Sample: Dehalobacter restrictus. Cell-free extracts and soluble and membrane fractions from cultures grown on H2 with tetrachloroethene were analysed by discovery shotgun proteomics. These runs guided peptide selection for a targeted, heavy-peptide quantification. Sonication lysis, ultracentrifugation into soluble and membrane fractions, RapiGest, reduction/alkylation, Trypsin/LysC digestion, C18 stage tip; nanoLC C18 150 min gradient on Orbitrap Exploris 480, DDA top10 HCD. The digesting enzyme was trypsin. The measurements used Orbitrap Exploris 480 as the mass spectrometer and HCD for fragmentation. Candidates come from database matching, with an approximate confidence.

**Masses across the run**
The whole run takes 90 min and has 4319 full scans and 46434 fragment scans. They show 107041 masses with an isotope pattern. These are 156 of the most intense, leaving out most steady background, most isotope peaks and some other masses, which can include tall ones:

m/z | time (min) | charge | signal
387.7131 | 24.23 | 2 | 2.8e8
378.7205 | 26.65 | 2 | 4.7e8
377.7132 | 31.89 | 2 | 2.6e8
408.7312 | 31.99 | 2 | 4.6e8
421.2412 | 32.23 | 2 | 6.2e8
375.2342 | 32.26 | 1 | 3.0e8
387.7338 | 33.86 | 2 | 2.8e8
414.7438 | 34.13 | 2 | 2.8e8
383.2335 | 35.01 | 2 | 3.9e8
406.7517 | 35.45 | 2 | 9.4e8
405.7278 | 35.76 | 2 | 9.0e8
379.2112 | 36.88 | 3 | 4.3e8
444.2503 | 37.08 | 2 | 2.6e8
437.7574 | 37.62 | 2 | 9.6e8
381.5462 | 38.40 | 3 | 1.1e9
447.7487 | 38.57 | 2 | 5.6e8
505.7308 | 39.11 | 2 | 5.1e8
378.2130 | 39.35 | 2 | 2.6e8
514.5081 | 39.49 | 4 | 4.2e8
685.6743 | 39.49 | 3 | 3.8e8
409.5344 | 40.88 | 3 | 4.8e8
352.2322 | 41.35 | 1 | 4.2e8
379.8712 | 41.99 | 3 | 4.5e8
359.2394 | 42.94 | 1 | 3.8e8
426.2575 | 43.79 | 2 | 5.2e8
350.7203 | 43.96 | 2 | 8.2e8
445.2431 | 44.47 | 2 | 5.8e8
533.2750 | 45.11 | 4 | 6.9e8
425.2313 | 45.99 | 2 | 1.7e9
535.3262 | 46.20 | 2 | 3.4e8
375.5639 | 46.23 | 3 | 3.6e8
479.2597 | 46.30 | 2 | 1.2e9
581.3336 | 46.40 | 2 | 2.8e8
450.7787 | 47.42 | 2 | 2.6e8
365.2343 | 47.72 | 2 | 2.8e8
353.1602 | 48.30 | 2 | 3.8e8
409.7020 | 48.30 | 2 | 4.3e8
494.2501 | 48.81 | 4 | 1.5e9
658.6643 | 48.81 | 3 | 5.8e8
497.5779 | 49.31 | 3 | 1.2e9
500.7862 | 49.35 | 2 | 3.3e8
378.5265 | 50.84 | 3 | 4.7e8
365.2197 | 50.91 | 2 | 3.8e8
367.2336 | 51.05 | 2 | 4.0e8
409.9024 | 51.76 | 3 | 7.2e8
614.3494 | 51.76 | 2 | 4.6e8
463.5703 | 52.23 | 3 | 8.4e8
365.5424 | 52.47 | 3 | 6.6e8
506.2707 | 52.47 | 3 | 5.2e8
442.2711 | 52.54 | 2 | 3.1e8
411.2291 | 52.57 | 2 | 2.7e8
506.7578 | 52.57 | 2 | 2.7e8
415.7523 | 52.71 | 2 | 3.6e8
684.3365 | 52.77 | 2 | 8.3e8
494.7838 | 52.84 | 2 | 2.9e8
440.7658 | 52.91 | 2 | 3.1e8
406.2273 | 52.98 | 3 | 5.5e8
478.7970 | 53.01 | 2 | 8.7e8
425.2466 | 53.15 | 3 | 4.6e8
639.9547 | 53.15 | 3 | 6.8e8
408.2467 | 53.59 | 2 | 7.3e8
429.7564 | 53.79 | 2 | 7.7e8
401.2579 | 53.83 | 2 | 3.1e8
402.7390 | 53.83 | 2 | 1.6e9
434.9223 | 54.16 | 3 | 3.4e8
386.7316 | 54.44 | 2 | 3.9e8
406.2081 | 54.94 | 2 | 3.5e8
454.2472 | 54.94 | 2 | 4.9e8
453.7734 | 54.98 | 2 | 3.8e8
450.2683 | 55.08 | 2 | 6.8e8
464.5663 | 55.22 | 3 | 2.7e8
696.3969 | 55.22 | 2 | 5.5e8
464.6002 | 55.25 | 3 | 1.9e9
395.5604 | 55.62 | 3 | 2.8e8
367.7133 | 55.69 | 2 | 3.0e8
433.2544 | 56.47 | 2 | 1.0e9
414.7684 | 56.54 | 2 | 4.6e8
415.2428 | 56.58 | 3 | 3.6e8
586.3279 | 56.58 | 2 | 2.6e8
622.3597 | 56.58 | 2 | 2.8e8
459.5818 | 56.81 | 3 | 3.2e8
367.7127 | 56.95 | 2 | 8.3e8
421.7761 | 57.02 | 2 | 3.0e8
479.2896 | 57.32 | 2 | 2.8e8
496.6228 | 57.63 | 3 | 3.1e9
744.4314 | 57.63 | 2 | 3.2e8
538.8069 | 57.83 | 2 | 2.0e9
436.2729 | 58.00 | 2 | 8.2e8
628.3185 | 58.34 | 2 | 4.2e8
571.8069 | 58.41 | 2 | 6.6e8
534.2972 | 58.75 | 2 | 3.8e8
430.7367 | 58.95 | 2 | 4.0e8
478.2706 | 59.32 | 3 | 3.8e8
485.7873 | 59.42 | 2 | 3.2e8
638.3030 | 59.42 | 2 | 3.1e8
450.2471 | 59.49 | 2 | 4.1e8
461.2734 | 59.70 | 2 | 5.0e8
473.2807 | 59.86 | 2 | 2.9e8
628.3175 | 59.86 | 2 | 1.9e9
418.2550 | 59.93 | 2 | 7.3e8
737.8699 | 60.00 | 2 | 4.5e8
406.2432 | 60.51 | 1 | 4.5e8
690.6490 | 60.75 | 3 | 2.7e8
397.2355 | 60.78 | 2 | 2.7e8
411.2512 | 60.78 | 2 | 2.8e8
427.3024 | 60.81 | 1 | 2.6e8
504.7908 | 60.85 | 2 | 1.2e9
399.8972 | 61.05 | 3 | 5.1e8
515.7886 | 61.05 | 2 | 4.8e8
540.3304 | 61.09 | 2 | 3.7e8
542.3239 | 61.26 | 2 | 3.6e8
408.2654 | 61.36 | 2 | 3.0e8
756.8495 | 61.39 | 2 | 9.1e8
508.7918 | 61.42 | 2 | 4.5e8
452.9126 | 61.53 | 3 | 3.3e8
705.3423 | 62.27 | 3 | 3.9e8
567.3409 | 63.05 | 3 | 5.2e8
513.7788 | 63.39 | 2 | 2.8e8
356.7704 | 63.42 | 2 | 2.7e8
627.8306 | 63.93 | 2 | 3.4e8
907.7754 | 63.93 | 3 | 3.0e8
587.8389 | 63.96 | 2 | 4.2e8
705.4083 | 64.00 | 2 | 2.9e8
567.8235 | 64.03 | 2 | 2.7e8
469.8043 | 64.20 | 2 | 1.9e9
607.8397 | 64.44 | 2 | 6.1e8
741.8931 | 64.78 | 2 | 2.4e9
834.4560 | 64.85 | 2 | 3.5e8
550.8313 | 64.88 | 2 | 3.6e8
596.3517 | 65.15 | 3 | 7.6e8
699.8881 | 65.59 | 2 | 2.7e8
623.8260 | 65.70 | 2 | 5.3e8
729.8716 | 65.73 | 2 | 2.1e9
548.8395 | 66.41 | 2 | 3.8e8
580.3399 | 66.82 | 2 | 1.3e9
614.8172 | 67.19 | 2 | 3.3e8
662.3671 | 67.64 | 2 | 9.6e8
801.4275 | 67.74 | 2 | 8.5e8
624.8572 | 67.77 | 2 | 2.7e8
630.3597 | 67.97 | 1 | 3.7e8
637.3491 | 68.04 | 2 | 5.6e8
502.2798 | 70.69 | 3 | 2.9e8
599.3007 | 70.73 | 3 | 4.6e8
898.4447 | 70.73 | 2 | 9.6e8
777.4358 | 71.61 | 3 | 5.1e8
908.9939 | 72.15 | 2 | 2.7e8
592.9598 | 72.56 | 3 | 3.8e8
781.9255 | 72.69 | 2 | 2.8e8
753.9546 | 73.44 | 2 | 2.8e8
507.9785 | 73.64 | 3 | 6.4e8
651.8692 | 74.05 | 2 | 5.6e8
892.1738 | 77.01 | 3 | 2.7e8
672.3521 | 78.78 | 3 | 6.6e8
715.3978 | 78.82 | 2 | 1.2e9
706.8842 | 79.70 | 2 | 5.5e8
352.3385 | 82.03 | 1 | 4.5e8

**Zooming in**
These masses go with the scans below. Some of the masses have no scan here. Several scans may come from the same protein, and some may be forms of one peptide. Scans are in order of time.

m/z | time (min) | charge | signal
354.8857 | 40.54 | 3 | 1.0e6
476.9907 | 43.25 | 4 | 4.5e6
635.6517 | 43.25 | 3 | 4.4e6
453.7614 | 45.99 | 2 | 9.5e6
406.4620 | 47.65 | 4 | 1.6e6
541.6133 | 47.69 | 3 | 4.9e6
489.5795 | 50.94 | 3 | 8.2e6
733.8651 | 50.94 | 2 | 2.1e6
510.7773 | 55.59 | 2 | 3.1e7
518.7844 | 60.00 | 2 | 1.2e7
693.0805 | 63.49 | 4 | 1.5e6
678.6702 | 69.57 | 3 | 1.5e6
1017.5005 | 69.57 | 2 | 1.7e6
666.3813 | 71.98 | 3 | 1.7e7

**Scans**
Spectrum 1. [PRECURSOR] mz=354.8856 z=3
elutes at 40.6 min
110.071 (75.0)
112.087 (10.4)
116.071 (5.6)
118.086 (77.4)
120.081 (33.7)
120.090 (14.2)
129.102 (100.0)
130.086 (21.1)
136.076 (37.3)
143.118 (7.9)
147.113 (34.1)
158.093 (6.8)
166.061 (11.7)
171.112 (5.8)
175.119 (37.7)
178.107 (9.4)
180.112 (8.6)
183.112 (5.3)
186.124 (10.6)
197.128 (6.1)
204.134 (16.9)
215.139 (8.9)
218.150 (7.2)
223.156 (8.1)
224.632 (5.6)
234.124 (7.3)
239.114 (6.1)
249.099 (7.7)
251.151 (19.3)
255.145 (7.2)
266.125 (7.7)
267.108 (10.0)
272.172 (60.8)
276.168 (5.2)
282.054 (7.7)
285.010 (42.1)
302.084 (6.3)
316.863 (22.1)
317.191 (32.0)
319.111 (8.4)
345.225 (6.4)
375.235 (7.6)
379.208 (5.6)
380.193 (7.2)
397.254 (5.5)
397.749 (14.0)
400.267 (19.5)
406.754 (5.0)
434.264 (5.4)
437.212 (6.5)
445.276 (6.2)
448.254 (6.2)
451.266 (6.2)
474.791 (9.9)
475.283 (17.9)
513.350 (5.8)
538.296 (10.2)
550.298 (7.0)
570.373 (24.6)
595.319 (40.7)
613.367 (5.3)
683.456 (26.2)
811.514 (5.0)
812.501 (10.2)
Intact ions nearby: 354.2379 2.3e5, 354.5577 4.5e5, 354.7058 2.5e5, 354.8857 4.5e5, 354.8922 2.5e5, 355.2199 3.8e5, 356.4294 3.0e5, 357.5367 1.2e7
Peak labels: immonium H at 110.071 | y1 at 175.119 | y8^3 at 317.191 | y6 at 683.456 | b2 at 251.151 | y8^2 at 475.283 | y7-18^2 at 397.749 | immonium R-17 at 112.087 | y7 at 812.501 | a2 at 223.156 | b3 at 380.193 | b5 at 550.298 | y1-17 at 158.093 | b4 at 437.212 | y4 at 513.350 | y7^2 at 406.754
Leading candidate: LHEGLPKIR
Conf.: very high

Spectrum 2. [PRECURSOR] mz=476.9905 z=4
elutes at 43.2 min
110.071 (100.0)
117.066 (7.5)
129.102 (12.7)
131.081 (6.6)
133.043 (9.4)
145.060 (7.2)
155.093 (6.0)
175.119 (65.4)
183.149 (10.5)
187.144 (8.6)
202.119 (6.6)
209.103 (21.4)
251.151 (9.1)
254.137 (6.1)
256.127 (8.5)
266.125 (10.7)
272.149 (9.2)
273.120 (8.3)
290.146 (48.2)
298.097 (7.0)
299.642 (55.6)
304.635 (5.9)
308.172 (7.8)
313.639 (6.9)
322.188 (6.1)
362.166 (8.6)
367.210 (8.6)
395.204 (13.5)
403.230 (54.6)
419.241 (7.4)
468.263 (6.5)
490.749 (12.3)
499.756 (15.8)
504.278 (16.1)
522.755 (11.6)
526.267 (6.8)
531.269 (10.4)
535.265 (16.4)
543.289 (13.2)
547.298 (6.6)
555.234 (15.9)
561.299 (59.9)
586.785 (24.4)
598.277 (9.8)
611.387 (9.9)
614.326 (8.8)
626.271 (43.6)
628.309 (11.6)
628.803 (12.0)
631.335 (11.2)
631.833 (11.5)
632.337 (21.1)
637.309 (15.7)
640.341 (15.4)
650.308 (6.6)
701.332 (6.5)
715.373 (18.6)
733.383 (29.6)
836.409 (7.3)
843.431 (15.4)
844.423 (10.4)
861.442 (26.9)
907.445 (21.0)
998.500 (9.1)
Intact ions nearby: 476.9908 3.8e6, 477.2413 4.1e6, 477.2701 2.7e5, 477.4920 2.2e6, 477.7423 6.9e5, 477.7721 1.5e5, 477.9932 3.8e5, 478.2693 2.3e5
Peak labels: immonium H at 110.071 | y1 at 175.119 | y5 at 561.299 | y3 at 403.230 | y2 at 290.146 | b6 at 626.271 | y7 at 733.383 | y8 at 861.442 | b11^2 at 586.785 | internal AH at 209.103 | y6 at 632.337 | b9 at 907.445 | y7-18 at 715.373 | y4 at 504.278 | b5 at 555.234 | y9^2 at 499.756 | b12^2 at 637.309 | y12^2 at 640.341 | y8-18 at 843.431 | b4 at 395.204 | y5-18 at 543.289 | y9-18^2 at 490.749 | b10^2 at 522.755 | b12-18^2 at 628.309 | y12-17^2 at 631.833 | y12-18^2 at 631.335 | internal HQ at 266.125 | y8-17 at 844.423 | a6 at 598.277 | immonium C(cam) at 133.043 | y5-18^2 at 272.149 | y9 at 998.500 | internal LH at 251.151 | y6-18 at 614.326 | b7^2 at 362.166 | a4 at 367.210 | y2-17 at 273.120 | internal GLH at 308.172 | a2 at 117.066 | internal PLAH at 419.241 | b8 at 836.409 | b2 at 145.060 | internal HC(cam) at 298.097 | b6^2 at 313.639 | y10-18^2 at 526.267 | y3^2 at 202.119 | internal PLAHQ at 547.298 | b14^2 at 701.332 | internal LAH at 322.188 | b6-18^2 at 304.635
Leading candidate: SGLHC(cam)APLAHQTAGTIDR
Conf.: very high

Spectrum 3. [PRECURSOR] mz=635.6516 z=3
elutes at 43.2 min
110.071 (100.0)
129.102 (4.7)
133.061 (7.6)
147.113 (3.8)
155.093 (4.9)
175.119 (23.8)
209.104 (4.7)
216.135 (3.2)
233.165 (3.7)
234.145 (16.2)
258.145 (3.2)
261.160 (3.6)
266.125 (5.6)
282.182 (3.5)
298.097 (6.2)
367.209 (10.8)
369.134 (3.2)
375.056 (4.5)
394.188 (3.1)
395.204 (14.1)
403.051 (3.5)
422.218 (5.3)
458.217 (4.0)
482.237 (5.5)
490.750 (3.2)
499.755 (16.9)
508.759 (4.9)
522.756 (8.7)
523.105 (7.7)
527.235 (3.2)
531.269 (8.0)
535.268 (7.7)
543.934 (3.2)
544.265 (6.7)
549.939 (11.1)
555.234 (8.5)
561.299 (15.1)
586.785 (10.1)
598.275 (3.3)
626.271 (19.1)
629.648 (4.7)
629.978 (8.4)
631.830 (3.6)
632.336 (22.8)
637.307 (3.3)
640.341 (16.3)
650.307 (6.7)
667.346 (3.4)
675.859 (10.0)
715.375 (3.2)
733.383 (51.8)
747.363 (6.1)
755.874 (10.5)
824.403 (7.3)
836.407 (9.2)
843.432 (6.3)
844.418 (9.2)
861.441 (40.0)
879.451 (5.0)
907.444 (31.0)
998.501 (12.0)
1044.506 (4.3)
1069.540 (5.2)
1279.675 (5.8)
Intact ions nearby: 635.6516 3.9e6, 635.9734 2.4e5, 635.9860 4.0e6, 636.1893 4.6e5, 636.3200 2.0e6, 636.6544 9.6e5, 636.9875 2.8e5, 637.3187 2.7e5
Same neutral mass as scan 2, at another charge and at about the same time. Recurring here: scan 2's y1, y5, y6, y7, y8, y9, y9^2 and y12^2.
Peak labels: immonium H at 110.071 | y7 at 733.383 | y8 at 861.441 | b9 at 907.444 | y1 at 175.119 | y6 at 632.336 | b6 at 626.271 | y9^2 at 499.755 | y12^2 at 640.341 | y5 at 561.299 | b4 at 395.204 | y9 at 998.501 | y15^3 at 549.939 | a4 at 367.209 | y14^2 at 755.874 | b11^2 at 586.785 | y13^2 at 675.859 | y8-17 at 844.418 | b8 at 836.407 | b10^2 at 522.756 | b5 at 555.234 | precursor-17^3 at 629.978 | y10^2 at 535.268 | y15^2 at 824.403 | y8-18 at 843.432 | internal HC(cam) at 298.097 | y14-17^2 at 747.363 | y12 at 1279.675 | internal HQ at 266.125 | y8-18^2 at 422.218 | y10 at 1069.540 | a9 at 879.451 | precursor-18^3 at 629.648 | internal AH at 209.104 | b10 at 1044.506 | y12-17^2 at 631.830 | internal APL at 282.182 | y13-17^2 at 667.346 | b12^2 at 637.307 | a6 at 598.275 | y9-18^2 at 490.750 | internal HC(cam)A at 369.134 | y7-18 at 715.375 | a5 at 527.235 | b3 at 258.145
Leading candidate: SGLHC(cam)APLAHQTAGTIDR
Conf.: very high

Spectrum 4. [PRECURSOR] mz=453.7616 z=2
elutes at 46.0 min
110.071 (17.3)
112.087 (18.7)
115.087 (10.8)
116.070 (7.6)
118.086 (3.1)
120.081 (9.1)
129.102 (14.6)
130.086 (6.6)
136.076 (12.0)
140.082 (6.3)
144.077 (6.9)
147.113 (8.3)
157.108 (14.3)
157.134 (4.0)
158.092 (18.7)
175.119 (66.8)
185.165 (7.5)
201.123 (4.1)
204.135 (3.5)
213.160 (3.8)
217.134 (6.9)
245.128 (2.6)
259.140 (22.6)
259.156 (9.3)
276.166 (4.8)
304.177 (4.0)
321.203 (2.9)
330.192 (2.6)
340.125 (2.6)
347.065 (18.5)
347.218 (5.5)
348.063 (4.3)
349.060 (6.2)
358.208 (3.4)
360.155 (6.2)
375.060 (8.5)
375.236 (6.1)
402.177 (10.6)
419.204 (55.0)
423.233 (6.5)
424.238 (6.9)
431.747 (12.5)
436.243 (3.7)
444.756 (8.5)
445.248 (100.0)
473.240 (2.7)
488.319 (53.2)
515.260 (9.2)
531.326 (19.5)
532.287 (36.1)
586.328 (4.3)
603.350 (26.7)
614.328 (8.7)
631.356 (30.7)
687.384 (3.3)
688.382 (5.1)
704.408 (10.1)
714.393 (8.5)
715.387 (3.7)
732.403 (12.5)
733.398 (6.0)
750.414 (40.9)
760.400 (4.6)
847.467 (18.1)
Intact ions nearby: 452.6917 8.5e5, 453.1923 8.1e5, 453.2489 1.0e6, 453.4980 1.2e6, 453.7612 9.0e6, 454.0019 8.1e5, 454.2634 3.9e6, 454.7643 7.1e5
Peak labels: precursor-17^2 at 445.248 | y1 at 175.119 | b3 at 419.204 | y4 at 488.319 | y6 at 750.414 | b4 at 532.287 | b5 at 631.356 | y5 at 603.350 | y2-17 at 259.140 | immonium R-17 at 112.087 | y1-17 at 158.092 | y1-18 at 157.108 | b6 at 732.403 | b3-17 at 402.177 | a6 at 704.408 | b4-17 at 515.260 | immonium F at 120.081 | b5-17 at 614.328 | b6-18 at 714.393 | precursor-18^2 at 444.756 | internal IV-28 at 185.165 | y3 at 375.236 | y2 at 276.166 | internal VT at 201.123 | b2 at 304.177 | internal IV at 213.160 | y3-17 at 358.208
Leading candidate: RFDIVTR
Conf.: very high

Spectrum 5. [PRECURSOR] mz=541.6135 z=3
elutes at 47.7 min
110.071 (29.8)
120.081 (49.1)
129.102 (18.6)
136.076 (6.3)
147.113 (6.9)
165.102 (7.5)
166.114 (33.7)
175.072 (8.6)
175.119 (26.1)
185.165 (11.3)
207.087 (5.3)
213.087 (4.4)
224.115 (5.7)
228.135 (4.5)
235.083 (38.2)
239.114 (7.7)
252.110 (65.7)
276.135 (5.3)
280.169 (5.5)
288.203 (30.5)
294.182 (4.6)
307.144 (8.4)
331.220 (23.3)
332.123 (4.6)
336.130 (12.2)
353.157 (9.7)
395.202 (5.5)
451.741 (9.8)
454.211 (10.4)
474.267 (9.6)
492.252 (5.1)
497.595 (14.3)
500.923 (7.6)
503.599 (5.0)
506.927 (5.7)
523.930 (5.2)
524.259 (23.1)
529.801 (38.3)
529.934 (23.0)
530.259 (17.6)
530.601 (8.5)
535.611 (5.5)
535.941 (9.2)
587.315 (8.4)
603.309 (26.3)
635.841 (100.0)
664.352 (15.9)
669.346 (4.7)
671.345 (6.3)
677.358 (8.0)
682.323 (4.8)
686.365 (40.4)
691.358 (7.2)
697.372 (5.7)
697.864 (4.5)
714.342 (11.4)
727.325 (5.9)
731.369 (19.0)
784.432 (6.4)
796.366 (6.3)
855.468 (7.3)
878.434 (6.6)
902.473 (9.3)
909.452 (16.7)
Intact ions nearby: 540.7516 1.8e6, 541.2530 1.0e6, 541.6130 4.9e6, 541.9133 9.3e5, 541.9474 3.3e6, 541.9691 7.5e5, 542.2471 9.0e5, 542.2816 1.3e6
Peak labels: y11^2 at 635.841 | b2 at 252.110 | y12^2 at 686.365 | y9^2 at 529.801 | b2-17 at 235.083 | y2^2 at 166.114 | immonium H at 110.071 | y1 at 175.119 | y2 at 331.220 | b3-17 at 336.130 | b3 at 353.157 | precursor-17^3 at 535.941 | y10^2 at 587.315 | y12-18^2 at 677.358 | internal HT at 239.114 | y7-17 at 855.468 | y6-17 at 784.432 | y5-17 at 671.345 | a2 at 224.115 | precursor-18^3 at 535.611 | y4^2 at 280.169 | y13^3 at 503.599 | internal PD at 213.087
Leading candidate: NHTPDSVALELDRR
Conf.: very high
Another precursor seems to contribute: DSFQEADIR, 2+, precursor 540.75. Ions: y2 at 288.203 | y4 at 474.267 | y5 at 603.309 | y6 at 731.369 | y7 at 878.434

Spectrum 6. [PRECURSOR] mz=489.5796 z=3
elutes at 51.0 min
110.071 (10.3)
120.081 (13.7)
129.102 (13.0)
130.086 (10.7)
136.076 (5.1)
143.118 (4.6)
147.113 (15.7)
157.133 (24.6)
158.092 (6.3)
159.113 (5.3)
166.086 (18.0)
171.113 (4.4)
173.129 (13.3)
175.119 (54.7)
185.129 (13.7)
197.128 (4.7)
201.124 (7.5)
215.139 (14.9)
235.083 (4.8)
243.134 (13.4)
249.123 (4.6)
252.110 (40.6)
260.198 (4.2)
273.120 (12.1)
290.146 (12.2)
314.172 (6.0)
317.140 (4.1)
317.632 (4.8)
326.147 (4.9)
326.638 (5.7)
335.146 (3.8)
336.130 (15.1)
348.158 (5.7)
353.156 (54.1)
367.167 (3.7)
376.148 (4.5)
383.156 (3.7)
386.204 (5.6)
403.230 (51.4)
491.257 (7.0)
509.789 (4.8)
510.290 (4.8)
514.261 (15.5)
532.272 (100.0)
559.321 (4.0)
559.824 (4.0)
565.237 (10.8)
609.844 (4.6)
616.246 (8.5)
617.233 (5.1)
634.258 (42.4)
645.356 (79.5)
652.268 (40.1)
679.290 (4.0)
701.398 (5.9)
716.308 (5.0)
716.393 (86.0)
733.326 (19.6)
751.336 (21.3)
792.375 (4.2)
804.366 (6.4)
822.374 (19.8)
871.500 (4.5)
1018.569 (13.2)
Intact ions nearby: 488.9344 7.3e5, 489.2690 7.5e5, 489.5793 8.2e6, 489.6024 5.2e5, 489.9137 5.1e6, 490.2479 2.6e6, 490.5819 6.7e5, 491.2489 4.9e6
Compared with scan 5, the neutral mass is about 156.10 Da lighter. Shared peaks include that scan's b2, b3 and y1.
Peak labels: y4 at 532.272 | y6 at 716.393 | y5 at 645.356 | y1 at 175.119 | b3 at 353.156 | y3 at 403.230 | b6-18 at 634.258 | b2 at 252.110 | b6 at 652.268 | internal AL-28 at 157.133 | b7 at 751.336 | b8 at 822.374 | b7-18 at 733.326 | y4-18 at 514.261 | b3-17 at 336.130 | internal LE-28 at 215.139 | internal AL at 185.129 | internal LE at 243.134 | y2 at 290.146 | y2-17 at 273.120 | b5 at 565.237 | immonium H at 110.071 | b8-18 at 804.366 | y1-17 at 158.092 | internal ALE at 314.172 | b6^2 at 326.638 | y3-17 at 386.204 | b6-18^2 at 317.632 | b2-17 at 235.083 | internal VA-28 at 143.118 | internal VA at 171.113 | b3-18 at 335.146 | b7-18^2 at 367.167
Leading candidate: NHTPDSVALELDR
Conf.: very high

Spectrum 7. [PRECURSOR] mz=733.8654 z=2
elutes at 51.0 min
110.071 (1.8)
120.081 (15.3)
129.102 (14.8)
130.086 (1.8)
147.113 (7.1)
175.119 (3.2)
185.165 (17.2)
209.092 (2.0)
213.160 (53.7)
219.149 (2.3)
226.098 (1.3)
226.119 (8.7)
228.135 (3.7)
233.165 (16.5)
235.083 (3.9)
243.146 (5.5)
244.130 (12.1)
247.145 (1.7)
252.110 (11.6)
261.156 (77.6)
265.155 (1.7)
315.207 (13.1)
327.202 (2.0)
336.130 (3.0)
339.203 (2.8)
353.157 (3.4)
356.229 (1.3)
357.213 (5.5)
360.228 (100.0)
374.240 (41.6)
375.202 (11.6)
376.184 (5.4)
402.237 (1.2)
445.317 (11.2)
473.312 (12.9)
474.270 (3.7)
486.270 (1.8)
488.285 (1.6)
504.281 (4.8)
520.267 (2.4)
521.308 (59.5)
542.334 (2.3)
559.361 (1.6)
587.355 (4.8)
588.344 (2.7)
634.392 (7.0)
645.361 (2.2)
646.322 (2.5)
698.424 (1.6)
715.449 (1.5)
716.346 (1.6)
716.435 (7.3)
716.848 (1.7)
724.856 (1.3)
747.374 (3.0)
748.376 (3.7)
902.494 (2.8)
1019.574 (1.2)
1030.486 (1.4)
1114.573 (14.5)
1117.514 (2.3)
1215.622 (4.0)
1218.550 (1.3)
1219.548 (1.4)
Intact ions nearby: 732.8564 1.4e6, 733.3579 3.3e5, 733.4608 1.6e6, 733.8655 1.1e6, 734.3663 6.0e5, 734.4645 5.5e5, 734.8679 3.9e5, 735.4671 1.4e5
The same neutral mass as scan 6, at another charge and at about the same time. The peaks in common include scan 6's b2, b3, y1 and y5.
Peak labels: y10 at 1114.573 | b2 at 252.110 | y11 at 1215.622 | b2-17 at 235.083 | b3 at 353.157 | y1 at 175.119 | b3-17 at 336.130 | y8 at 902.494 | y5 at 645.361 | immonium H at 110.071 | precursor-18^2 at 724.856
Leading candidate: NHTPDSVALELDR
Conf.: high

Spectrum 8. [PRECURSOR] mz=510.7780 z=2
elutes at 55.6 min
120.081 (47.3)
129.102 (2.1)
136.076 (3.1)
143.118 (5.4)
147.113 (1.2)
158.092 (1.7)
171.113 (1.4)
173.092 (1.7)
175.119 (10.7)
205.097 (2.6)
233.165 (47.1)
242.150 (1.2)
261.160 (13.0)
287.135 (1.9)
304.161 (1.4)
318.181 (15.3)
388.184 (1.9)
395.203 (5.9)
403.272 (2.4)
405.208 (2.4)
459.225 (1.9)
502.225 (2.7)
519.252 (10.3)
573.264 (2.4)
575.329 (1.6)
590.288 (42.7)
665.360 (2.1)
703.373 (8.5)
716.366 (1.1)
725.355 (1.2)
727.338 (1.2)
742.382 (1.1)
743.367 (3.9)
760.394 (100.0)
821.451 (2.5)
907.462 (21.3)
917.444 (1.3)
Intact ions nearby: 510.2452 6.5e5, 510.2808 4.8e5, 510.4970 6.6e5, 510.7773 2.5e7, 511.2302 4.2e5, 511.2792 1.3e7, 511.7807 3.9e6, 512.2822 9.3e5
Peak labels: y7 at 760.394 | immonium F at 120.081 | a2 at 233.165 | y5 at 590.288 | y8 at 907.462 | b3 at 318.181 | b2 at 261.160 | y1 at 175.119 | y4 at 519.252 | y6 at 703.373 | internal GI-28 at 143.118 | y7-17 at 743.367 | y4-17 at 502.225 | internal FG at 205.097 | y3 at 405.208 | y5-17 at 573.264 | y2-17 at 287.135 | y3-17 at 388.184 | y1-17 at 158.092 | internal GI at 171.113 | y2 at 304.161 | internal GIA at 242.150 | y7-18 at 742.382
Leading candidate: LFGIANTER
Conf.: very high

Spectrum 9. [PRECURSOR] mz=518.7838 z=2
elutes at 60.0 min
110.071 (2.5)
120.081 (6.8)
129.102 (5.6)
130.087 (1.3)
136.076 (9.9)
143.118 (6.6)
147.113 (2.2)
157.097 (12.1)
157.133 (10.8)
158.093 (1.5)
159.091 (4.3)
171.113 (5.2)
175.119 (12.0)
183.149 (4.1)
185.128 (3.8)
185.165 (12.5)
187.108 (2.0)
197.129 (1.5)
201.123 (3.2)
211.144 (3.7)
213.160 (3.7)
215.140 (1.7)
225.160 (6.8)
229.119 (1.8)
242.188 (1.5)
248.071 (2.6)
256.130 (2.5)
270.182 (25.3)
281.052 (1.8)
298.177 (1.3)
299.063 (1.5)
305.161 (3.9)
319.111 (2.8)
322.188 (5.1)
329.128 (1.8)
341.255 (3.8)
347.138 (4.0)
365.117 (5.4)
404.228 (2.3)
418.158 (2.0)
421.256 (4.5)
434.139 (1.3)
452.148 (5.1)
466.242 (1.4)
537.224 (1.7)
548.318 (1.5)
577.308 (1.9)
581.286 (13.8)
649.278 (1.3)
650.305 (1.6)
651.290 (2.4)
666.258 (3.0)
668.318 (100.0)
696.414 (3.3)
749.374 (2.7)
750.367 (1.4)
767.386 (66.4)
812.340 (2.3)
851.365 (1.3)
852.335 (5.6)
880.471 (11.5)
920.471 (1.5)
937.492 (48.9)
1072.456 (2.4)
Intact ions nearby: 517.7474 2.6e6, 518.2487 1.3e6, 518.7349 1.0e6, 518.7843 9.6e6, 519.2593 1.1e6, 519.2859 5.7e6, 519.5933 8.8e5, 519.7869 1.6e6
Peak labels: y5 at 668.318 | y6 at 767.386 | y8 at 937.492 | b3 at 270.182 | y4 at 581.286 | internal LV-28 at 185.165 | b2 at 157.097 | y1 at 175.119 | y7 at 880.471 | immonium F at 120.081 | internal GL-28 at 143.118 | a2 at 129.102 | internal GL at 171.113 | y2 at 322.188 | y3 at 421.256 | internal VSC(cam) at 347.138 | y2-17 at 305.161 | internal LV at 213.160 | y6-18 at 749.374 | internal SC(cam) at 248.071 | y5-17 at 651.290 | y3-17 at 404.228 | internal VS at 187.108 | internal VSC(cam)-18 at 329.128 | y5-18 at 650.305 | y8-17 at 920.471 | y1-17 at 158.093 | a3 at 242.188 | y6-17 at 750.367
Leading candidate: VGLVSC(cam)VFR
Conf.: very high

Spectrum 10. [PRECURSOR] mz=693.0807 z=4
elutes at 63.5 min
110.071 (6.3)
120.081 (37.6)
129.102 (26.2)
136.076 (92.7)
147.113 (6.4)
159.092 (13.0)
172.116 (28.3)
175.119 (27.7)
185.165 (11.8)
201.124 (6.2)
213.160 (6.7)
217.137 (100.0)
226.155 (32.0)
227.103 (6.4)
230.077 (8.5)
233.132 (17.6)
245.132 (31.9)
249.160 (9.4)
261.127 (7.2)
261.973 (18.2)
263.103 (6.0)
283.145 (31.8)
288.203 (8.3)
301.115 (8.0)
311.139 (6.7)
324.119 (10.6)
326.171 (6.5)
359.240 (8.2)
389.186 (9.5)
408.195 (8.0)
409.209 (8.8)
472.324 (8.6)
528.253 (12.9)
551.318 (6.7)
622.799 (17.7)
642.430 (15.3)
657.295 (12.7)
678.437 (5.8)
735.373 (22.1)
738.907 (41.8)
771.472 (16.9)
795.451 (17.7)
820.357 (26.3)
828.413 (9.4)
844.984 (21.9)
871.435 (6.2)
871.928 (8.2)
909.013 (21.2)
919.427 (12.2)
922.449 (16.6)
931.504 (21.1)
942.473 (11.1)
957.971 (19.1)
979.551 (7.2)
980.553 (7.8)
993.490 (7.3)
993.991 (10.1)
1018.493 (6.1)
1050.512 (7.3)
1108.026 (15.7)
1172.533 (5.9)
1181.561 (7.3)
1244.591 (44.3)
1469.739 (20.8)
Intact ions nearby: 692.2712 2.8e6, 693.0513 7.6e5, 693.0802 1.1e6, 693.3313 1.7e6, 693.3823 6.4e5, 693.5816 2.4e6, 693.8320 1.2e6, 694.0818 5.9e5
Peak labels: a2 at 217.137 | immonium Y at 136.076 | y10 at 1244.591 | immonium F at 120.081 | internal PK at 226.155 | b2 at 245.132 | internal YF-28 at 283.145 | y1 at 175.119 | y6 at 820.357 | y12^2 at 735.373 | y12 at 1469.739 | y16^2 at 957.971 | y10^2 at 622.799 | y15^2 at 922.449 | y19^2 at 1108.026 | immonium W at 159.092 | y4 at 528.253 | y5 at 657.295 | y7 at 919.427 | y17^2 iso1 at 993.991 | y13^2 at 828.413 | internal DN at 230.077 | y14^2 at 871.928 | internal DNA at 301.115 | b3 at 408.195 | y20^2 at 1181.561 | y18^2 at 1050.512 | y17^2 at 993.490 | internal YF at 311.139 | internal PKPEV at 551.318 | internal PEV at 326.171 | internal PE at 227.103 | immonium H at 110.071 | y8 at 1018.493 | internal FD at 263.103
Leading candidate: MLYFDNAATSWPKPEVVYETHDR
Conf.: very high

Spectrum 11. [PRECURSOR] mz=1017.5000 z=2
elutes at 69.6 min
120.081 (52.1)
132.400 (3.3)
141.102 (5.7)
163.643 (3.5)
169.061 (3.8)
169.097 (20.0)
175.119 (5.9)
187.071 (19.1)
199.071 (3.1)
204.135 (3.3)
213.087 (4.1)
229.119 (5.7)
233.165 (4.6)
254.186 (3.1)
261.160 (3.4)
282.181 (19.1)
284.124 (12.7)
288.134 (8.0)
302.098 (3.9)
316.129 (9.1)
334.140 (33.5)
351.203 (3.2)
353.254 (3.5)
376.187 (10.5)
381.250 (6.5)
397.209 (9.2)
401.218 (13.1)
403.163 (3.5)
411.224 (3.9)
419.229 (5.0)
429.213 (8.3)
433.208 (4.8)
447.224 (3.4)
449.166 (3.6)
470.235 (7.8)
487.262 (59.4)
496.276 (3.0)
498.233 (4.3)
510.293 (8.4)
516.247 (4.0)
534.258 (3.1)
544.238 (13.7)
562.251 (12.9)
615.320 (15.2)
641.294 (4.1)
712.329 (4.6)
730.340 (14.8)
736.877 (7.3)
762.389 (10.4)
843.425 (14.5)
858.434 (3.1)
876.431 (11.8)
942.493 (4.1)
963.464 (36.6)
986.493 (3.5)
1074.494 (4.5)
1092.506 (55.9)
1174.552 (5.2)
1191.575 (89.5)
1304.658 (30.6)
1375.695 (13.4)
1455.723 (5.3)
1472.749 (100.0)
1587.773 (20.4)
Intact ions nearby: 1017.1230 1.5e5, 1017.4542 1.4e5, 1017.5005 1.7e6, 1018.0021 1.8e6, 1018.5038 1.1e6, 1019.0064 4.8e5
Peak labels: y13 at 1472.749 | y10 at 1191.575 | y4 at 487.262 | y9 at 1092.506 | immonium F at 120.081 | y8 at 963.464 | b3 at 334.140 | y11 at 1304.658 | y14 at 1587.773 | internal PA at 169.097 | b2 at 187.071 | internal PAI at 282.181 | y5 at 615.320 | b7 at 730.340 | b8 at 843.425 | b5-18 at 544.238 | y12 at 1375.695 | b5 at 562.251 | internal DPA at 284.124 | y7 at 876.431 | internal FLD at 376.187 | y6 at 762.389 | internal LDPA at 397.209 | b3-18 at 316.129 | internal PAIVE at 510.293 | b4-18 at 429.213 | y4-17 at 470.235 | y13^2 at 736.877 | internal PAIV at 381.250 | y1 at 175.119 | internal LD at 229.119 | internal PA-28 at 141.102 | y13-17 at 1455.723 | y10-17 at 1174.552 | a4 at 419.229 | internal GFLD at 433.208 | internal FL-28 at 233.165 | b7-18 at 712.329 | y9-18 at 1074.494 | b6-18 at 641.294 | b9 at 942.493 | internal DP at 213.087 | b2-18 at 169.061 | internal FL at 261.160 | b4 at 447.224 | a5 at 534.258
Leading candidate: EGFLDPAIVESNFQPNTR
Conf.: very high

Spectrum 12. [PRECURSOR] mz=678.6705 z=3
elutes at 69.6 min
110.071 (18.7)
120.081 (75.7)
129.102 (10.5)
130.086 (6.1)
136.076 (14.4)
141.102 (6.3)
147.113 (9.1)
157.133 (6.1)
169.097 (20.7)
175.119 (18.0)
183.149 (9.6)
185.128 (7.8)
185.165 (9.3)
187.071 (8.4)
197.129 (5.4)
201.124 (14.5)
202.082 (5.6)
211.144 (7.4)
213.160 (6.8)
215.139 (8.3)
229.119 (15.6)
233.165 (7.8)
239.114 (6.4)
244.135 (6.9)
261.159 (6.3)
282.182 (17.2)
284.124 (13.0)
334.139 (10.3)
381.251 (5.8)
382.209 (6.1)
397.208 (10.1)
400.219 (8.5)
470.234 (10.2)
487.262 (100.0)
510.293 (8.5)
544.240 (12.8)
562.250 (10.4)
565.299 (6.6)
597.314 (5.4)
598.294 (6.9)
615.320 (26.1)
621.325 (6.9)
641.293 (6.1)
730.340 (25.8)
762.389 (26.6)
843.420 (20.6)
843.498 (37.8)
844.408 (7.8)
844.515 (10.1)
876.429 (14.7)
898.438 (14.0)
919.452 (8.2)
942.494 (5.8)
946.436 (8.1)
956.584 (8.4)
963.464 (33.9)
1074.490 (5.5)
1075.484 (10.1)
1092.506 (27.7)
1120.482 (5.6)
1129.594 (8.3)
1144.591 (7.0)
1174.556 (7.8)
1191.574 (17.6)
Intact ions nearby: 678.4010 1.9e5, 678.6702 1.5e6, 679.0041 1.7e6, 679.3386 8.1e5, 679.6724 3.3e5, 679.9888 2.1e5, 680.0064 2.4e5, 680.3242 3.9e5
Same neutral mass as scan 11, at another charge and at about the same time. Recurring here: that scan's y1, y4, y5, y6, y7, y8, y9 and y10.
Peak labels: y4 at 487.262 | immonium F at 120.081 | y8 at 963.464 | y9 at 1092.506 | y6 at 762.389 | y5 at 615.320 | b7 at 730.340 | internal PA at 169.097 | b8 at 843.420 | y1 at 175.119 | y10 at 1191.574 | internal PAI at 282.182 | internal LD at 229.119 | y7 at 876.429 | internal LD-28 at 201.124 | internal DPA at 284.124 | b5-18 at 544.240 | b5 at 562.250 | b3 at 334.139 | y4-17 at 470.234 | internal LDPA at 397.208 | y9-17 at 1075.484 | internal IV-28 at 185.165 | internal PAIVE at 510.293 | b2 at 187.071 | y8-17 at 946.436 | internal AI at 185.128 | internal FL-28 at 233.165 | y10-17 at 1174.556 | y4^2 at 244.135 | y5-17 at 598.294 | internal IV at 213.160 | internal PA-28 at 141.102 | internal FL at 261.159 | b6-18 at 641.293 | internal AI-28 at 157.133 | b9 at 942.494 | internal PAIV at 381.251 | internal SN at 202.082 | y9-18 at 1074.490 | y5-18 at 597.314
Leading candidate: EGFLDPAIVESNFQPNTR
Conf.: very high

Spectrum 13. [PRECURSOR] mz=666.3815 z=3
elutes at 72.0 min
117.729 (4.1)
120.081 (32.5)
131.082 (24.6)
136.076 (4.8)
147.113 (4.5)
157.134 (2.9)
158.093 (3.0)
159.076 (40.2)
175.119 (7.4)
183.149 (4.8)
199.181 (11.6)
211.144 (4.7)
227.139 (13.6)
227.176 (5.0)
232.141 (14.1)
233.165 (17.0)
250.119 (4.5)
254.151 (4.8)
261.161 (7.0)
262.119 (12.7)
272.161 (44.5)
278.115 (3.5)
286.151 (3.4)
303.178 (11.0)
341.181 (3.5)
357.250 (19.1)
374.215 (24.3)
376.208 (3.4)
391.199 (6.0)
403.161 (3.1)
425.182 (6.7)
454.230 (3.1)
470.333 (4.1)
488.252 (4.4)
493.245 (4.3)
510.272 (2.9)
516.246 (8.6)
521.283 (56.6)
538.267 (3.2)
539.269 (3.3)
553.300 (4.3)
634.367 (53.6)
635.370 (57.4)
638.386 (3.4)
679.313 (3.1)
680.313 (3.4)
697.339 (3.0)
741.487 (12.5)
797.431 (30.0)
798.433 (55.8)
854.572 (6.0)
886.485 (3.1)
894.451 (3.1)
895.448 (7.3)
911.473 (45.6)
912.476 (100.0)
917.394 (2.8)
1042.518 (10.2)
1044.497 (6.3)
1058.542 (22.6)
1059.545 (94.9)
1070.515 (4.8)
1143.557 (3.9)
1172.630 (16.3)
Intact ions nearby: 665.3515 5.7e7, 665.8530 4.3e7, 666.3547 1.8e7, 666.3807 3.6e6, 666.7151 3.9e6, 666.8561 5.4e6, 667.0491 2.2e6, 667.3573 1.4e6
Peak labels: immonium F at 120.081 | y3 at 357.250 | y7 at 741.487 | a2 at 199.181 | b9 at 1044.497 | y8 at 854.572 | b2 at 227.176 | y1 at 147.113 | y4 at 470.333 | b10 at 1143.557
Leading candidate: LLC(cam)FTHASNVLGTILPIK
Conf.: high
Another precursor seems to contribute: SALFNYLFAAGR, 2+, precursor 665.35. Ions: b2 at 159.076 | y1 at 175.119 | y2 at 232.141 | b3 at 272.161 | y3 at 303.178 | y4 at 374.215 | y5 at 521.283 | y6 at 634.367 | y7 at 797.431 | y8 at 911.473 | y9 at 1058.542

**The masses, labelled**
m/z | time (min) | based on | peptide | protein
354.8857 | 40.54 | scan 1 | LHEGLPKIR | cysteine desulfurase (A0A857DLF7)
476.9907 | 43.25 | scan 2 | SGLHC(cam)APLAHQTAGTIDR | cysteine desulfurase (A0A857DLF7)
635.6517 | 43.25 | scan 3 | SGLHC(cam)APLAHQTAGTIDR | cysteine desulfurase (A0A857DLF7)
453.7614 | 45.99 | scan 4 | RFDIVTR | cysteine desulfurase (A0A857DLF7)
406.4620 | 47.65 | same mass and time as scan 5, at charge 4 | NHTPDSVALELDRR | cysteine desulfurase (A0A857DLF7)
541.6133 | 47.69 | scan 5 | NHTPDSVALELDRR | cysteine desulfurase (A0A857DLF7)
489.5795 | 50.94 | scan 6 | NHTPDSVALELDR | cysteine desulfurase (A0A857DLF7)
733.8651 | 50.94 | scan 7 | NHTPDSVALELDR | cysteine desulfurase (A0A857DLF7)
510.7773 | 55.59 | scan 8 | LFGIANTER | cysteine desulfurase (A0A857DLF7)
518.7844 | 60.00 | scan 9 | VGLVSC(cam)VFR | cysteine desulfurase (A0A857DLF7)
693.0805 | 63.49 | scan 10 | MLYFDNAATSWPKPEVVYETHDR | cysteine desulfurase (A0A857DLF7)
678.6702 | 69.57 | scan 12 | EGFLDPAIVESNFQPNTR | cysteine desulfurase (A0A857DLF7)
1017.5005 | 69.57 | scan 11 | EGFLDPAIVESNFQPNTR | cysteine desulfurase (A0A857DLF7)
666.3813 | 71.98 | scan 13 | LLC(cam)FTHASNVLGTILPIK | cysteine desulfurase (A0A857DLF7)

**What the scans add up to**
- Scans 1, 2, 3, 4, 5, 6, 7, 8, 9, 10, 11, 12 and 13: 10 peptides of cysteine desulfurase (GQ588_12655, A0A857DLF7). These scans cover residues 1-23, 56-64, 121-156, 263-271 and 303-349 of its 380 residues.